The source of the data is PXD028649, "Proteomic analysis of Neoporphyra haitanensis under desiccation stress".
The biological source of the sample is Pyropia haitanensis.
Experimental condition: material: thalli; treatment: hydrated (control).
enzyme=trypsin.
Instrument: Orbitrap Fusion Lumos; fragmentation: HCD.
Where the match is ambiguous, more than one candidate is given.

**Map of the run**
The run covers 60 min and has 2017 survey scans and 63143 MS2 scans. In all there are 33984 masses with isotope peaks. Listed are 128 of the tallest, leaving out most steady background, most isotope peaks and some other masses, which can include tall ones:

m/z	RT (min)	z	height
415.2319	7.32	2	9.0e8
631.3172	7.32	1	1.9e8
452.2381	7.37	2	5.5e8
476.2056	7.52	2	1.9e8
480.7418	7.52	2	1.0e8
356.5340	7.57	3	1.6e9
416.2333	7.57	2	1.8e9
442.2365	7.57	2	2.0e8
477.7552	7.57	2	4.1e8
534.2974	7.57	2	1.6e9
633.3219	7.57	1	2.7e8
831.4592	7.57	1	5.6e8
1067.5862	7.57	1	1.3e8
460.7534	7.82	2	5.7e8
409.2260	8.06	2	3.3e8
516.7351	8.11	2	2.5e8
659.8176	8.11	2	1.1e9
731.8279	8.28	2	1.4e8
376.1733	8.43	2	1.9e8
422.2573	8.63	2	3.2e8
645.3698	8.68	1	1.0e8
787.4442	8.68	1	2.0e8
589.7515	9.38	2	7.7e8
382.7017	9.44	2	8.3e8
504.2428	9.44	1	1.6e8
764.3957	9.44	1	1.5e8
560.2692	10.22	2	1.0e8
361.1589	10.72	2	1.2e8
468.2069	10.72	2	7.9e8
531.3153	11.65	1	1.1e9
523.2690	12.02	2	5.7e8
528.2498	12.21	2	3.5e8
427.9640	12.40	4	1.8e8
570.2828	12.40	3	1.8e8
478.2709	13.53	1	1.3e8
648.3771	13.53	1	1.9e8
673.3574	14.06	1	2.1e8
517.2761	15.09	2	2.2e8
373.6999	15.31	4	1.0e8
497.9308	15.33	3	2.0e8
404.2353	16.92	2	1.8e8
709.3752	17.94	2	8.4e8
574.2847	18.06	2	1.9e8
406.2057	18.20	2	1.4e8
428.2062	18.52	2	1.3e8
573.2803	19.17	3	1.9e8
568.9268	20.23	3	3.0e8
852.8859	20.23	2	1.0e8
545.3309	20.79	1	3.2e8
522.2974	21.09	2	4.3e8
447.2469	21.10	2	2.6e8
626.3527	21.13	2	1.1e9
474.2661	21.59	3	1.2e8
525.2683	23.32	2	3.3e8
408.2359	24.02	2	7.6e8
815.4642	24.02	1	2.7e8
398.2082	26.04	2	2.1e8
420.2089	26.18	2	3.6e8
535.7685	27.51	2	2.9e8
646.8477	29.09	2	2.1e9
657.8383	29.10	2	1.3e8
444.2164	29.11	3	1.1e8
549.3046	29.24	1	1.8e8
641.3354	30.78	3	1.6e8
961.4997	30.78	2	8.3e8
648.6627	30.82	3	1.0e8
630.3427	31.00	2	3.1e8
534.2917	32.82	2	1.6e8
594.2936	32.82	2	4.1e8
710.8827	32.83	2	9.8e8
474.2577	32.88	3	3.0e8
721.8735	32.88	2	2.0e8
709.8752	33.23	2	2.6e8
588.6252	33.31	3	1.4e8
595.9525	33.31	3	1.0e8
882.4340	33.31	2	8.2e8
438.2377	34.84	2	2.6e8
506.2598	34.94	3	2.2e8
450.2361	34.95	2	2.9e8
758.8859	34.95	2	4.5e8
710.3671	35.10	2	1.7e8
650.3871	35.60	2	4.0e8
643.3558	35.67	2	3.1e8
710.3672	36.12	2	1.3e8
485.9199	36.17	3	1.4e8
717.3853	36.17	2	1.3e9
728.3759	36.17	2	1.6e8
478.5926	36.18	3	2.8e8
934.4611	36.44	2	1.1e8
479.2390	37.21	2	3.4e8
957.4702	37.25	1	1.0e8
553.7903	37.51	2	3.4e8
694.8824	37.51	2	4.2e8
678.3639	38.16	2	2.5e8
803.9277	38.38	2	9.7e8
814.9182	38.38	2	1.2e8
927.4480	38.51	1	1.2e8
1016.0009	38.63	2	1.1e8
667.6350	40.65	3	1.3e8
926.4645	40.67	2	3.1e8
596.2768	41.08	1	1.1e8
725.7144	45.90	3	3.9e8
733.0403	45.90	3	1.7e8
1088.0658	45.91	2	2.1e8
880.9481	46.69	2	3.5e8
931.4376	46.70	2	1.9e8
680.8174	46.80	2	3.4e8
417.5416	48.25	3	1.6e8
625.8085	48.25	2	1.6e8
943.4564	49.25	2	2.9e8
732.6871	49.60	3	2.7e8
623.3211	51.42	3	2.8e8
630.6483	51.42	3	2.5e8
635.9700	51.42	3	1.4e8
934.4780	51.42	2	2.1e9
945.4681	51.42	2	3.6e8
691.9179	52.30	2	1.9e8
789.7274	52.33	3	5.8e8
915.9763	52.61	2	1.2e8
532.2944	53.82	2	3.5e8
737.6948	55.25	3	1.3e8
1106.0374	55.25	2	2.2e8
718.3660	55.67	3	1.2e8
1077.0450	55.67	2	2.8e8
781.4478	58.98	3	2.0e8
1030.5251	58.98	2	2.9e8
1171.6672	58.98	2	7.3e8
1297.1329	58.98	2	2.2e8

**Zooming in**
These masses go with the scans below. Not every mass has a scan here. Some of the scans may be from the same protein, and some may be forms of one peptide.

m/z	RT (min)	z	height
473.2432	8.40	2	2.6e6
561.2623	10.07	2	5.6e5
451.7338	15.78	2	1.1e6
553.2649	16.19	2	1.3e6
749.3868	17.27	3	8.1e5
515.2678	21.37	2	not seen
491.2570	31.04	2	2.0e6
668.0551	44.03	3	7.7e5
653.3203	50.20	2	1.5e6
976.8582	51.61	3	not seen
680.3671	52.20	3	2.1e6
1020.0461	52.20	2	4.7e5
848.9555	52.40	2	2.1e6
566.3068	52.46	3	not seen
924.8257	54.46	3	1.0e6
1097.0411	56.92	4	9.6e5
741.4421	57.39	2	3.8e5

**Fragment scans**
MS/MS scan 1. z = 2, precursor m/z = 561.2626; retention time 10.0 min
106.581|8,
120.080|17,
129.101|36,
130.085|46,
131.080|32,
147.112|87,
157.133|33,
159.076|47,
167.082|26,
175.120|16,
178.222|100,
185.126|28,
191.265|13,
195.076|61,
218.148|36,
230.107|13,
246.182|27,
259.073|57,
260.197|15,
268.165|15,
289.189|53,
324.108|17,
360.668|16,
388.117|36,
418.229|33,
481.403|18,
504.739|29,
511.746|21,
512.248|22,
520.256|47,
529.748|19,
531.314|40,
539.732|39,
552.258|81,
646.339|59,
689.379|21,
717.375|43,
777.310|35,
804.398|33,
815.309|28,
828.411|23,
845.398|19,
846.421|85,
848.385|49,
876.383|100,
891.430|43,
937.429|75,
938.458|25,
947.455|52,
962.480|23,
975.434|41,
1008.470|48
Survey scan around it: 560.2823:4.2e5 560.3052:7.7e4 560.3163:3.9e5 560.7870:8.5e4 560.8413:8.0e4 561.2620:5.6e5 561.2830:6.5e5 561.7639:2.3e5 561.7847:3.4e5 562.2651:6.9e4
Fragment assignments: 147.112 (y1) | 846.421 (y8) | 552.258 (p-H2O^2) | 646.339 (y6) | 259.073 (b2-NH3) | 289.189 (y3) | 130.085 (y1-NH3) | 717.375 (y7) | 975.434 (y9-H2O) | 531.314 (y5) | 388.117 (b3-NH3) | 129.101 (y1-H2O) | 218.148 (y2) | 418.229 (y4) | 828.411 (y8-H2O)
Sequences that fit:
  QM[Oxidation]EADLEAAK, probability 0.99

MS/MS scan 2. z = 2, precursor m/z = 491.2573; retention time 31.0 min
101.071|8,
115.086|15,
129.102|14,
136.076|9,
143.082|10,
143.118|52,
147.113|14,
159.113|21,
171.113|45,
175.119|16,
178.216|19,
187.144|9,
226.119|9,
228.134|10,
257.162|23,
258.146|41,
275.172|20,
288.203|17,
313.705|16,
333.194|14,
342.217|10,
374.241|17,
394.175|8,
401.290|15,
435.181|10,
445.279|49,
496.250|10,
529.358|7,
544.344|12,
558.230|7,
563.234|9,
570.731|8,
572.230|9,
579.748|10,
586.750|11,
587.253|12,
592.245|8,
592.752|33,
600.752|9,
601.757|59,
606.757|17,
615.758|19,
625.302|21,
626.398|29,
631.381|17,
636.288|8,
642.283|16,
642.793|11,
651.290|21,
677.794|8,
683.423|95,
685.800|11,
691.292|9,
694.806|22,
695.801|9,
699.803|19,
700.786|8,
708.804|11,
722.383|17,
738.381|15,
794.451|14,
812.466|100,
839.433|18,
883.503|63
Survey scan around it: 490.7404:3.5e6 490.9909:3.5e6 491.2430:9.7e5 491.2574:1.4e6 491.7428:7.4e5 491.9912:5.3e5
Fragment assignments: 625.302 (y4) | 839.433 (y6) | 738.381 (y5) | 115.086 (a2) | 333.194 (y2) | 129.102 (y1-H2O) | 147.113 (y1) | 143.082 (b2) | 496.250 (y3) | 226.119 (b3-H2O) | 136.076 (immonium Y)
Sequences that fit:
  AATLEYWK, probability 0.90

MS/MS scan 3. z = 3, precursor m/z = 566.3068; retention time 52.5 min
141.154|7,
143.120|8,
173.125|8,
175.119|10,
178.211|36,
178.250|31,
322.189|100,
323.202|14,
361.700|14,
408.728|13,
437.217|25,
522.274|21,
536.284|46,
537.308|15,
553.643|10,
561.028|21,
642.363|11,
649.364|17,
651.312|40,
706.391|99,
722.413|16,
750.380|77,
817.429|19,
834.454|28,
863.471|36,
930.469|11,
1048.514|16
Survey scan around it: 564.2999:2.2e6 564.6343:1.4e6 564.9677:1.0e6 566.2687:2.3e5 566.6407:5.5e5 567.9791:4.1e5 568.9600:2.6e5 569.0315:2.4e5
Fragment assignments: 322.189 (y2) | 706.391 (y6) | 750.380 (b7) | 536.284 (y4) | 651.312 (b6) | 863.471 (b8) | 834.454 (y7) | 437.217 (y3) | 522.274 (b5) | 817.429 (y7-NH3) | 649.364 (y5) | 408.728 (y7-H2O^2) | 175.119 (y1)
Sequences that fit:
  AAEIHEVIQGLVDFR, probability 0.99

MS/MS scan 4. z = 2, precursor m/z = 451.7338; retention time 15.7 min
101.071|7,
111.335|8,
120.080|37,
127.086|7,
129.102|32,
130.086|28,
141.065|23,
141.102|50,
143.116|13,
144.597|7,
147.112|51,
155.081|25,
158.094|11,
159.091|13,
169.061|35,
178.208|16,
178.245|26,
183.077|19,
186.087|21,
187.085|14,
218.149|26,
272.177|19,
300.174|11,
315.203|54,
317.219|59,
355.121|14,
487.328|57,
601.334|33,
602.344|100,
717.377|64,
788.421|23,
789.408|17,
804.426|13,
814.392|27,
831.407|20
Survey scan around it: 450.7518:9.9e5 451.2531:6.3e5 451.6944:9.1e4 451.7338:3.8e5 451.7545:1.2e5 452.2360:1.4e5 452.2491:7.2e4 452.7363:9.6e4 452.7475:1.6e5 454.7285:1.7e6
Fragment assignments: 602.344 (y6) | 717.377 (y7) | 317.219 (y3) | 487.328 (y5) | 147.112 (y1) | 169.061 (b2-NH3) | 129.102 (y1-H2O) | 130.086 (y1-NH3) | 814.392 (y8-NH3) | 186.087 (b2) | 831.407 (y8) | 158.094 (a2)
Sequences that fit:
  ANDDGLGLK, probability 0.98

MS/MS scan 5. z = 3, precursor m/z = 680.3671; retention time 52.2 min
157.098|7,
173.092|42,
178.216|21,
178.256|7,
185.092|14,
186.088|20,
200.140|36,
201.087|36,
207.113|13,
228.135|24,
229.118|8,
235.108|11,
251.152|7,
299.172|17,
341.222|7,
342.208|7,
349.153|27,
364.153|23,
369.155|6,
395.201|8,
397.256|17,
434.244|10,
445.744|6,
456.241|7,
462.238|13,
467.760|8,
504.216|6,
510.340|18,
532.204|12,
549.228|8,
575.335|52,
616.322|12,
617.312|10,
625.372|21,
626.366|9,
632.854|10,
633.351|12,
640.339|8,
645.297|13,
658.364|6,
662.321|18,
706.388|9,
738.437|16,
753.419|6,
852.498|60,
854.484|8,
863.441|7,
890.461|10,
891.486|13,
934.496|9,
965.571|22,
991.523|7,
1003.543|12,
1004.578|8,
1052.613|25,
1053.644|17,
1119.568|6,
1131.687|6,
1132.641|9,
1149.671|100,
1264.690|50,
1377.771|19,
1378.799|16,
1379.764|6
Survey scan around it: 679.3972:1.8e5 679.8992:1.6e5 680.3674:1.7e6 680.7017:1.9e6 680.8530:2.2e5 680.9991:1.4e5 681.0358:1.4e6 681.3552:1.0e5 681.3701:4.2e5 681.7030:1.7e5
Fragment assignments: 1149.671 (y10) | 852.498 (y7) | 575.335 (y10^2) | 1264.690 (y11) | 173.092 (a2) | 200.140 (internal-NI-CO) | 201.087 (b2) | 349.153 (internal-YAN) | 1052.613 (y9) | 228.135 (internal-NI) | 364.153 (b3) | 965.571 (y8) | 625.372 (y5) | 186.088 (internal-AN) | 1377.771 (y12) | 510.340 (y4) | 662.321 (b6) | 397.256 (y3) | 299.172 (internal-ANI) | 738.437 (y6) | 185.092 (internal-PS) | 462.238 (internal-YANI) | 207.113 (internal-YA-CO) | 645.297 (b6-NH3) | 633.351 (y11^2 13C) | 532.204 (b5-NH3) | 235.108 (internal-YA) | 632.854 (y11^2) | 890.461 (b16^2) | 1132.641 (y10-NH3) | 229.118 (internal-ID) | 549.228 (b5) | 251.152 (internal-LH) | 157.098 (internal-PS-CO)
Sequences that fit:
  AEYANIIDPSINLDLHLK, probability 0.99

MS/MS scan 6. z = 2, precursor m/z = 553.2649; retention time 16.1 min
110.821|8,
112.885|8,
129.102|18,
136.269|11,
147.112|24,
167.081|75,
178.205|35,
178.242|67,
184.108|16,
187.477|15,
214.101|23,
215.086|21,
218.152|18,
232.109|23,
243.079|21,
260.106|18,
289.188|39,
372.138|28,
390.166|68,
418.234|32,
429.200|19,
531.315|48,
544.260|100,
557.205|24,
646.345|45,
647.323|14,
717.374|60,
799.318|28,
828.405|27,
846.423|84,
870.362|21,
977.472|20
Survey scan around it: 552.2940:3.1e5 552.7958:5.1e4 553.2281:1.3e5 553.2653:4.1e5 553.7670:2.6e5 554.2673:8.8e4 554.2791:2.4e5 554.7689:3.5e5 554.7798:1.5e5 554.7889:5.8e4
Compared with scan 1, this peptide measures about 16.00 Da lighter. The peaks in common include that scan's y1, y2, y3, y4, y5, y6, y7 and y8.
Fragment assignments: 544.260 (p-H2O^2) | 846.423 (y8) | 717.374 (y7) | 531.315 (y5) | 646.345 (y6) | 289.188 (y3) | 418.234 (y4) | 799.318 (b7-H2O) | 828.405 (y8-H2O) | 147.112 (y1) | 557.205 (b5-H2O) | 232.109 (a2) | 243.079 (b2-NH3) | 870.362 (b8-H2O) | 977.472 (y9) | 429.200 (internal-EADL) | 129.102 (y1-H2O) | 260.106 (b2) | 218.152 (y2)
Sequences that fit:
  QMEADLEAAK, probability 0.99

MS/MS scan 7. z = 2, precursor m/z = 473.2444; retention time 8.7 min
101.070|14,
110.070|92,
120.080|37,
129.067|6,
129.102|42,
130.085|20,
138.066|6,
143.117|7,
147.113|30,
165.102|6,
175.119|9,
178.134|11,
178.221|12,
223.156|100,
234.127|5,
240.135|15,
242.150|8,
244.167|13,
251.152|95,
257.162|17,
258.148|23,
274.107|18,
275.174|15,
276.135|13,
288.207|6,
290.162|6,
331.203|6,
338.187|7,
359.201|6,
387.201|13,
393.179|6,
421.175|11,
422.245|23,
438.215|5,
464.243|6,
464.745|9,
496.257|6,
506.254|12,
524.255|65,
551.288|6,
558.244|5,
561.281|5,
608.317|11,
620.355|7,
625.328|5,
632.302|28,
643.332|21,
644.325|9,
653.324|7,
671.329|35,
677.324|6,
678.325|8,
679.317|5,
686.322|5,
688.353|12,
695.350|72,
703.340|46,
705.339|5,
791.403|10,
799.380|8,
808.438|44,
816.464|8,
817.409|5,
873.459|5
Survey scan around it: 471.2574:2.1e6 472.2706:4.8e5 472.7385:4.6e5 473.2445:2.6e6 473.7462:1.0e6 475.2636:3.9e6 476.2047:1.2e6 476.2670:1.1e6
Fragment assignments: 223.156 (a2) | 251.152 (b2) | 110.070 (immonium H) | 695.350 (y6) | 524.255 (b5) | 808.438 (y7) | 129.102 (y1-H2O) | 120.080 (immonium F) | 671.329 (b6) | 147.113 (y1) | 258.148 (y2-NH3) | 422.245 (y3) | 130.085 (y1-NH3) | 274.107 (internal-SGE) | 257.162 (y2-H2O) | 275.174 (y2) | 276.135 (internal-FQ) | 608.317 (y5) | 421.175 (internal-SGEF) | 791.403 (y7-NH3) | 678.325 (y6-NH3) | 799.380 (b7) | 338.187 (b3) | 496.257 (a5) | 677.324 (y6-H2O) | 464.243 (p-H2O^2) | 551.288 (y4)
Sequences that fit:
  HLSGEFQK, probability 0.99

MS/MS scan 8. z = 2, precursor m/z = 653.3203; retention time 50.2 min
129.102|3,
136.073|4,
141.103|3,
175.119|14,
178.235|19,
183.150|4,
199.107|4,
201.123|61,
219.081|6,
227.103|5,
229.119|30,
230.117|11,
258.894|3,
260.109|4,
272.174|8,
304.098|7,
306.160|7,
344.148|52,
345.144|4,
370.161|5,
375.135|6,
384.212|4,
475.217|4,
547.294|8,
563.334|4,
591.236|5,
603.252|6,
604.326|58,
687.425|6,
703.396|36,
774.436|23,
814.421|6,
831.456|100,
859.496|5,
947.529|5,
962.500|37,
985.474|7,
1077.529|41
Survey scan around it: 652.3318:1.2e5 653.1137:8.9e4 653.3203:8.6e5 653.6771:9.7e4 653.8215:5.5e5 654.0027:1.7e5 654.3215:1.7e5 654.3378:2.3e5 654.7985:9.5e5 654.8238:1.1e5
Fragment assignments: 831.456 (y8) | 201.123 (a2) | 604.326 (y5) | 344.148 (b3) | 1077.529 (y10) | 962.500 (y9) | 703.396 (y6) | 229.119 (b2) | 774.436 (y7) | 175.119 (y1) | 547.294 (y4) | 304.098 (internal-DMG) | 306.160 (y2) | 603.252 (b6) | 814.421 (y8-NH3) | 375.135 (internal-DMGA) | 260.109 (internal-MGA)
Sequences that fit:
  DLDMGAVGQLMR, probability 0.99

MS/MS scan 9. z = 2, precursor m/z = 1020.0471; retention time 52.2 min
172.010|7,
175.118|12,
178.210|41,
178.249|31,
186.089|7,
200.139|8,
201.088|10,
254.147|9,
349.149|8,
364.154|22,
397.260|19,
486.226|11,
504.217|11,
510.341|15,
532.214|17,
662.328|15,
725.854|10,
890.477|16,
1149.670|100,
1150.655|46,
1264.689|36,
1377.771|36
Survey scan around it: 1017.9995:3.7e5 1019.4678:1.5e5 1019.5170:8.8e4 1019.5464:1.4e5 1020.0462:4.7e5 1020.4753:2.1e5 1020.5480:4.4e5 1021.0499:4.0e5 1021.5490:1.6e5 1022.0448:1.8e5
The same neutral mass as scan 5, in a different charge state and at about the same time. The peaks in common include that scan's b2, b3, y3, y4, y10, y11 and y12.
Fragment assignments: 1149.670 (y10) | 1264.689 (y11) | 1377.771 (y12) | 364.154 (b3) | 397.260 (y3) | 532.214 (b5-NH3) | 510.341 (y4) | 201.088 (b2) | 349.149 (internal-YAN) | 186.089 (internal-AN)
Sequences that fit:
  AEYANIIDPSINLDLHLK, probability 0.90

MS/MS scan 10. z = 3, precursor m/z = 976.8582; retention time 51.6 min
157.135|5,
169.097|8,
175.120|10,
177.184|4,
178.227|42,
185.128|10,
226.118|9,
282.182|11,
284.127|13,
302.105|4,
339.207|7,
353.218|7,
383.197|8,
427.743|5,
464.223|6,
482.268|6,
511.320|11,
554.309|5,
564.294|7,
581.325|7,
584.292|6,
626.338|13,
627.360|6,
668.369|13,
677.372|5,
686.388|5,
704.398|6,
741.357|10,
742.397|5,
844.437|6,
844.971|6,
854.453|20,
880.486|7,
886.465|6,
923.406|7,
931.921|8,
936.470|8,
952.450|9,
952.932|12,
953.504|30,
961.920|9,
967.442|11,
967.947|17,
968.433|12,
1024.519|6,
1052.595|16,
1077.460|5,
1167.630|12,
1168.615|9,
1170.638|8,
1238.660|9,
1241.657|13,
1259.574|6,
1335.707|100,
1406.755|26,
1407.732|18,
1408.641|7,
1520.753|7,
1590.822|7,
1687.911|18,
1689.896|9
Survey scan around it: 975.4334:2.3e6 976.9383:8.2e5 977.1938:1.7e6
Fragment assignments: 1335.707 (y12) | 953.504 (y8) | 1406.755 (y13) | 854.453 (y7) | 1687.911 (y16) | 1052.595 (y9) | 284.127 (internal-PAD) | 1241.657 (b12) | 626.338 (y5) | 1167.630 (y10) | 282.182 (internal-PAL) | 175.120 (y1) | 185.128 (b2) | 741.357 (y6) | 1238.660 (y11) | 226.118 (internal-PQ) | 169.097 (internal-AP) | 383.197 (internal-PADV) | 1170.638 (b11) | 339.207 (internal-PQL) | 353.218 (internal-APAL) | 677.372 (b7-NH3) | 157.135 (a2) | 686.388 (internal-PQLTFV)
Sequences that fit:
  LAGNPQLTFVEAPALAPADVVIDDAHKR, probability 0.90

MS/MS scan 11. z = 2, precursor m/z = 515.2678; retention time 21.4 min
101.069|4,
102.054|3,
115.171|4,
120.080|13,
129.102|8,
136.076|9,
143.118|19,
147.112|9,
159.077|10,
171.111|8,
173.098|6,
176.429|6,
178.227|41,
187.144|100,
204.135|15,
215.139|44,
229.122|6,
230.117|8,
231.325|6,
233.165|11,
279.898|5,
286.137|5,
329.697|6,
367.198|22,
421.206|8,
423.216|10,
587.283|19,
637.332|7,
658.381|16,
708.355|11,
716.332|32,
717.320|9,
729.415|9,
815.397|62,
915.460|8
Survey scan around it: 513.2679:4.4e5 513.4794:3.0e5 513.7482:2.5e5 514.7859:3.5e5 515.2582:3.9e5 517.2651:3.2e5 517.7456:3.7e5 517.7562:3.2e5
Fragment assignments: 187.144 (a2) | 815.397 (y7) | 215.139 (b2) | 716.332 (y6) | 367.198 (y3) | 587.283 (y5) | 204.135 (y2) | 147.112 (y1) | 136.076 (immonium Y) | 129.102 (y1-H2O) | 102.054 (immonium E)
Sequences that fit:
  TLVEGYYGK, probability 0.99

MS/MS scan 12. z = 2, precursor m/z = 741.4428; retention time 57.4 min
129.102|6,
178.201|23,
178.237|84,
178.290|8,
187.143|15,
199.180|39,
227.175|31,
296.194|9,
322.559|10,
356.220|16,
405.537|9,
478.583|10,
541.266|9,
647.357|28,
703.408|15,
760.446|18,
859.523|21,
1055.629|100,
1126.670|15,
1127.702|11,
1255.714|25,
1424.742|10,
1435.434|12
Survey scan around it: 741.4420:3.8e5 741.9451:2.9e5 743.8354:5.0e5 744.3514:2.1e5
Fragment assignments: 1055.629 (y9) | 199.180 (a2) | 227.175 (b2) | 647.357 (y5) | 1255.714 (y11) | 859.523 (y7) | 760.446 (y6) | 356.220 (b3) | 1126.670 (y10)
Sequences that fit:
  LIEAPVVLPVFER, probability 0.90

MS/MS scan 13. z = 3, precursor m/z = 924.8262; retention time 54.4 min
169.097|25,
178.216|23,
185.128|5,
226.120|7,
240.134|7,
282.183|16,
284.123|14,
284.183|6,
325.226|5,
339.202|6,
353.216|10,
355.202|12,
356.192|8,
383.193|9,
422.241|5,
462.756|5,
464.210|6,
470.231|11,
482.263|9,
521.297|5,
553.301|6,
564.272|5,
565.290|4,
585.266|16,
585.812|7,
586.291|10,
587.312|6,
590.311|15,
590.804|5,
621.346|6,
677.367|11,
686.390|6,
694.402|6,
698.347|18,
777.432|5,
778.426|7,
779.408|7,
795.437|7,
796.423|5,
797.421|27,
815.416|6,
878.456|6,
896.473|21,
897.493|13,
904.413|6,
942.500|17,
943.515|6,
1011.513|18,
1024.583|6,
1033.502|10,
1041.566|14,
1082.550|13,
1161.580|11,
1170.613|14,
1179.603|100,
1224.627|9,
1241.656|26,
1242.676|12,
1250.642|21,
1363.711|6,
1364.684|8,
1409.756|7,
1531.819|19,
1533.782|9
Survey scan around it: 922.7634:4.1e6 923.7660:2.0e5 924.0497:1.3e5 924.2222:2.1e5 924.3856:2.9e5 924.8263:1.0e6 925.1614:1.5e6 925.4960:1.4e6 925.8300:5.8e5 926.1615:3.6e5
Against scan 10, this peptide measures about 156.10 Da lighter. Shared peaks include scan 10's b2, b11 and b12. Shifted by that mass: that scan's y5 to 470.231 (y4 here), y6 to 585.266 (y5 here), y7 to 698.347 (y6 here), y8 to 797.421 (y7 here), y10 to 1011.513 (y9 here).
Fragment assignments: 1179.603 (y11) | 797.421 (y7) | 1241.656 (b12) | 169.097 (internal-AP) | 1250.642 (y12) | 896.473 (y8) | 1531.819 (y15) | 1011.513 (y9) | 698.347 (y6) | 942.500 (b9) | 585.266 (y5) | 282.183 (internal-PAL) | 590.311 (y11^2) | 1041.566 (b10) | 1170.613 (b11) | 284.123 (internal-PAD) | 1082.550 (y10) | 355.202 (y3) | 470.231 (y4) | 1161.580 (y11-H2O) | 677.367 (b7-NH3) | 353.216 (internal-APAL) | 1224.627 (b12-NH3) | 482.263 (internal-PADVV) | 383.193 (internal-PADV) | 356.192 (b4) | 240.134 (internal-APA) | 779.408 (y7-H2O) | 1409.756 (b14) | 795.437 (b8) | 226.120 (internal-PQ) | 1363.711 (y13) | 686.390 (internal-PQLTFV) | 878.456 (y8-H2O) | 694.402 (b7) | 339.202 (internal-PQL) | 564.272 (b6-NH3) | 777.432 (b8-H2O) | 185.128 (b2)
Sequences that fit:
  LAGNPQLTFVEAPALAPADVVIDDAHK, probability 0.99

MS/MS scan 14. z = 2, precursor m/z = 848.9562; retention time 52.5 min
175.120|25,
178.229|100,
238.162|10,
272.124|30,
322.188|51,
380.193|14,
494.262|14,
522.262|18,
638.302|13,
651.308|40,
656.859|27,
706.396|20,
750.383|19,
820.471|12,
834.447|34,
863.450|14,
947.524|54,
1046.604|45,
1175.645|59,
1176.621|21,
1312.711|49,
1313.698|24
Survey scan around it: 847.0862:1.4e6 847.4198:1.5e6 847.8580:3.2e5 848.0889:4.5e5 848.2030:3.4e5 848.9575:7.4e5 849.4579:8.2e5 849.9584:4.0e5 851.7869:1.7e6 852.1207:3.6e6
The same neutral mass as scan 3, in a different charge state and at about the same time. Shared peaks include scan 3's b5, b6, b7, y1, y2, y6 and y7.
Fragment assignments: 1175.645 (y10) | 947.524 (y8) | 322.188 (y2) | 1312.711 (y11) | 1046.604 (y9) | 651.308 (b6) | 834.447 (y7) | 272.124 (b3) | 656.859 (y11^2) | 175.120 (y1) | 706.396 (y6) | 750.383 (b7) | 522.262 (b5) | 380.193 (internal-EIH) | 863.450 (b8)
Sequences that fit:
  AAEIHEVIQGLVDFR, probability 0.99

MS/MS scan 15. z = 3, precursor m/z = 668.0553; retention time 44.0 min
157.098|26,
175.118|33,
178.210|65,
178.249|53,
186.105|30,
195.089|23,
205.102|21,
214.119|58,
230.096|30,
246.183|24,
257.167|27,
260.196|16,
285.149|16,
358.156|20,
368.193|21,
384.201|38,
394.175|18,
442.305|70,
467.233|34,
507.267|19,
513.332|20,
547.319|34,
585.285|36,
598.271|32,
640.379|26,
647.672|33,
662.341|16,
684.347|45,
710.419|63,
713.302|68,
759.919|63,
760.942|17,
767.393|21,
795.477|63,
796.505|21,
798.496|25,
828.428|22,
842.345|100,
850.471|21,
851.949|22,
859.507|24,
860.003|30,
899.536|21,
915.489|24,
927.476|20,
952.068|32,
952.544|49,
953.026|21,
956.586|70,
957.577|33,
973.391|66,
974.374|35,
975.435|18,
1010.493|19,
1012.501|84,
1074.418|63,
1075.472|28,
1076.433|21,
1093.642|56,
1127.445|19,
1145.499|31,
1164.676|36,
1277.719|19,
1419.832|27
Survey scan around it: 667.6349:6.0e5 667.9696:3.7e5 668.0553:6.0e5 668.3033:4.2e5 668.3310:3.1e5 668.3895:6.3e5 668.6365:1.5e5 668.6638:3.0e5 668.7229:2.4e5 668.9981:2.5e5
Fragment assignments: 956.586 (y10) | 442.305 (y4) | 710.419 (y15^2) | 795.477 (y17^2) | 214.119 (b3) | 1093.642 (y11) | 1164.676 (y12) | 467.233 (b6-NH3) | 547.319 (y11^2) | 860.003 (y18^2 13C) | 1419.832 (y15) | 157.098 (b2) | 798.496 (y8) | 859.507 (y18^2) | 246.183 (y2) | 513.332 (y5)
Sequences that fit:
  VGGAQAVAALAHGTATIAPVVK, probability 0.99

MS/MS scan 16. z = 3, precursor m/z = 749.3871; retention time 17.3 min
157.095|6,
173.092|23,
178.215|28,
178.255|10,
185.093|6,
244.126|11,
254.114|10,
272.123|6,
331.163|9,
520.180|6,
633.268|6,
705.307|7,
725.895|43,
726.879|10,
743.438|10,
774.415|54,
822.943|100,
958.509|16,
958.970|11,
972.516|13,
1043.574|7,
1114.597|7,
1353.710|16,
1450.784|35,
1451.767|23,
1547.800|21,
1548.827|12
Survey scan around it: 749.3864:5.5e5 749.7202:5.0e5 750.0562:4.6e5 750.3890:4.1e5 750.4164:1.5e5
Fragment assignments: 822.943 (y16^2) | 774.415 (y15^2) | 725.895 (y14^2) | 1450.784 (y14) | 173.092 (b2) | 1547.800 (y15) | 958.509 (y19^2) | 1353.710 (y13) | 244.126 (b3) | 331.163 (b4) | 1114.597 (y10) | 185.093 (internal-SP)
Sequences that fit:
  TAASPSSPPPPAAEANDATPLKR, probability 0.90

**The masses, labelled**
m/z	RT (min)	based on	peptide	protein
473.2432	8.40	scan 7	HLSGEFQK	Uncharacterized protein (A0ACC3BQN6)
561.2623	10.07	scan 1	QM[Oxidation]EADLEAAK	Uncharacterized protein (A0ACC3BQN6)
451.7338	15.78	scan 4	ANDDGLGLK	Uncharacterized protein (A0ACC3BZK3)
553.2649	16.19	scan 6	QMEADLEAAK	Uncharacterized protein (A0ACC3BQN6)
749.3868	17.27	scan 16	TAASPSSPPPPAAEANDATPLKR	Uncharacterized protein (A0ACC3BLU4)
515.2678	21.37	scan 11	TLVEGYYGK	Uncharacterized protein (A0ACC3BXJ3)
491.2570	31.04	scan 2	AATLEYWK	Uncharacterized protein (A0ACC3BXJ3)
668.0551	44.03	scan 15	VGGAQAVAALAHGTATIAPVVK	Uncharacterized protein (A0ACC3BK11)
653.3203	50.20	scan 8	DLDMGAVGQLMR	Uncharacterized protein (A0ACC3BXJ3)
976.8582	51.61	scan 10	LAGNPQLTFVEAPALAPADVVIDDAHKR	Uncharacterized protein (A0ACC3BQN6)
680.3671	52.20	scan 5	AEYANIIDPSINLDLHLK	Uncharacterized protein (A0ACC3BLU4)
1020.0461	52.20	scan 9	AEYANIIDPSINLDLHLK	Uncharacterized protein (A0ACC3BLU4)
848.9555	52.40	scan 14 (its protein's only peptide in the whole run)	AAEIHEVIQGLVDFR	Uncharacterized protein (A0ACC3BTS2) (rests on one peptide)
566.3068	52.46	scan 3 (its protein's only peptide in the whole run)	AAEIHEVIQGLVDFR	Uncharacterized protein (A0ACC3BTS2) (rests on one peptide)
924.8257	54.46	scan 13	LAGNPQLTFVEAPALAPADVVIDDAHK	Uncharacterized protein (A0ACC3BQN6)
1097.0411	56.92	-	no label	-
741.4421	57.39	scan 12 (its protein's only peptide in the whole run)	LIEAPVVLPVFER	Uncharacterized protein (A0ACC3BP34) (rests on one peptide)

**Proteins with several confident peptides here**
- Scans 1, 6, 7, 10 and 13: 4 peptides of Uncharacterized protein (I4F81_002868, A0ACC3BQN6, Pyropia yezoensis). These scans cover residues 105-112 and 243-280 of its 292 residues.
- Scans 2, 8 and 11: 3 peptides of Uncharacterized protein (I4F81_005190, A0ACC3BXJ3, Pyropia yezoensis). These scans cover residues 224-231, 233-244 and 378-386 of its 629 residues.
- Scans 5, 9 and 16: 2 peptides of Uncharacterized protein (I4F81_001068, A0ACC3BLU4, Pyropia yezoensis). These scans cover residues 47-69 and 111-128 of its 165 residues.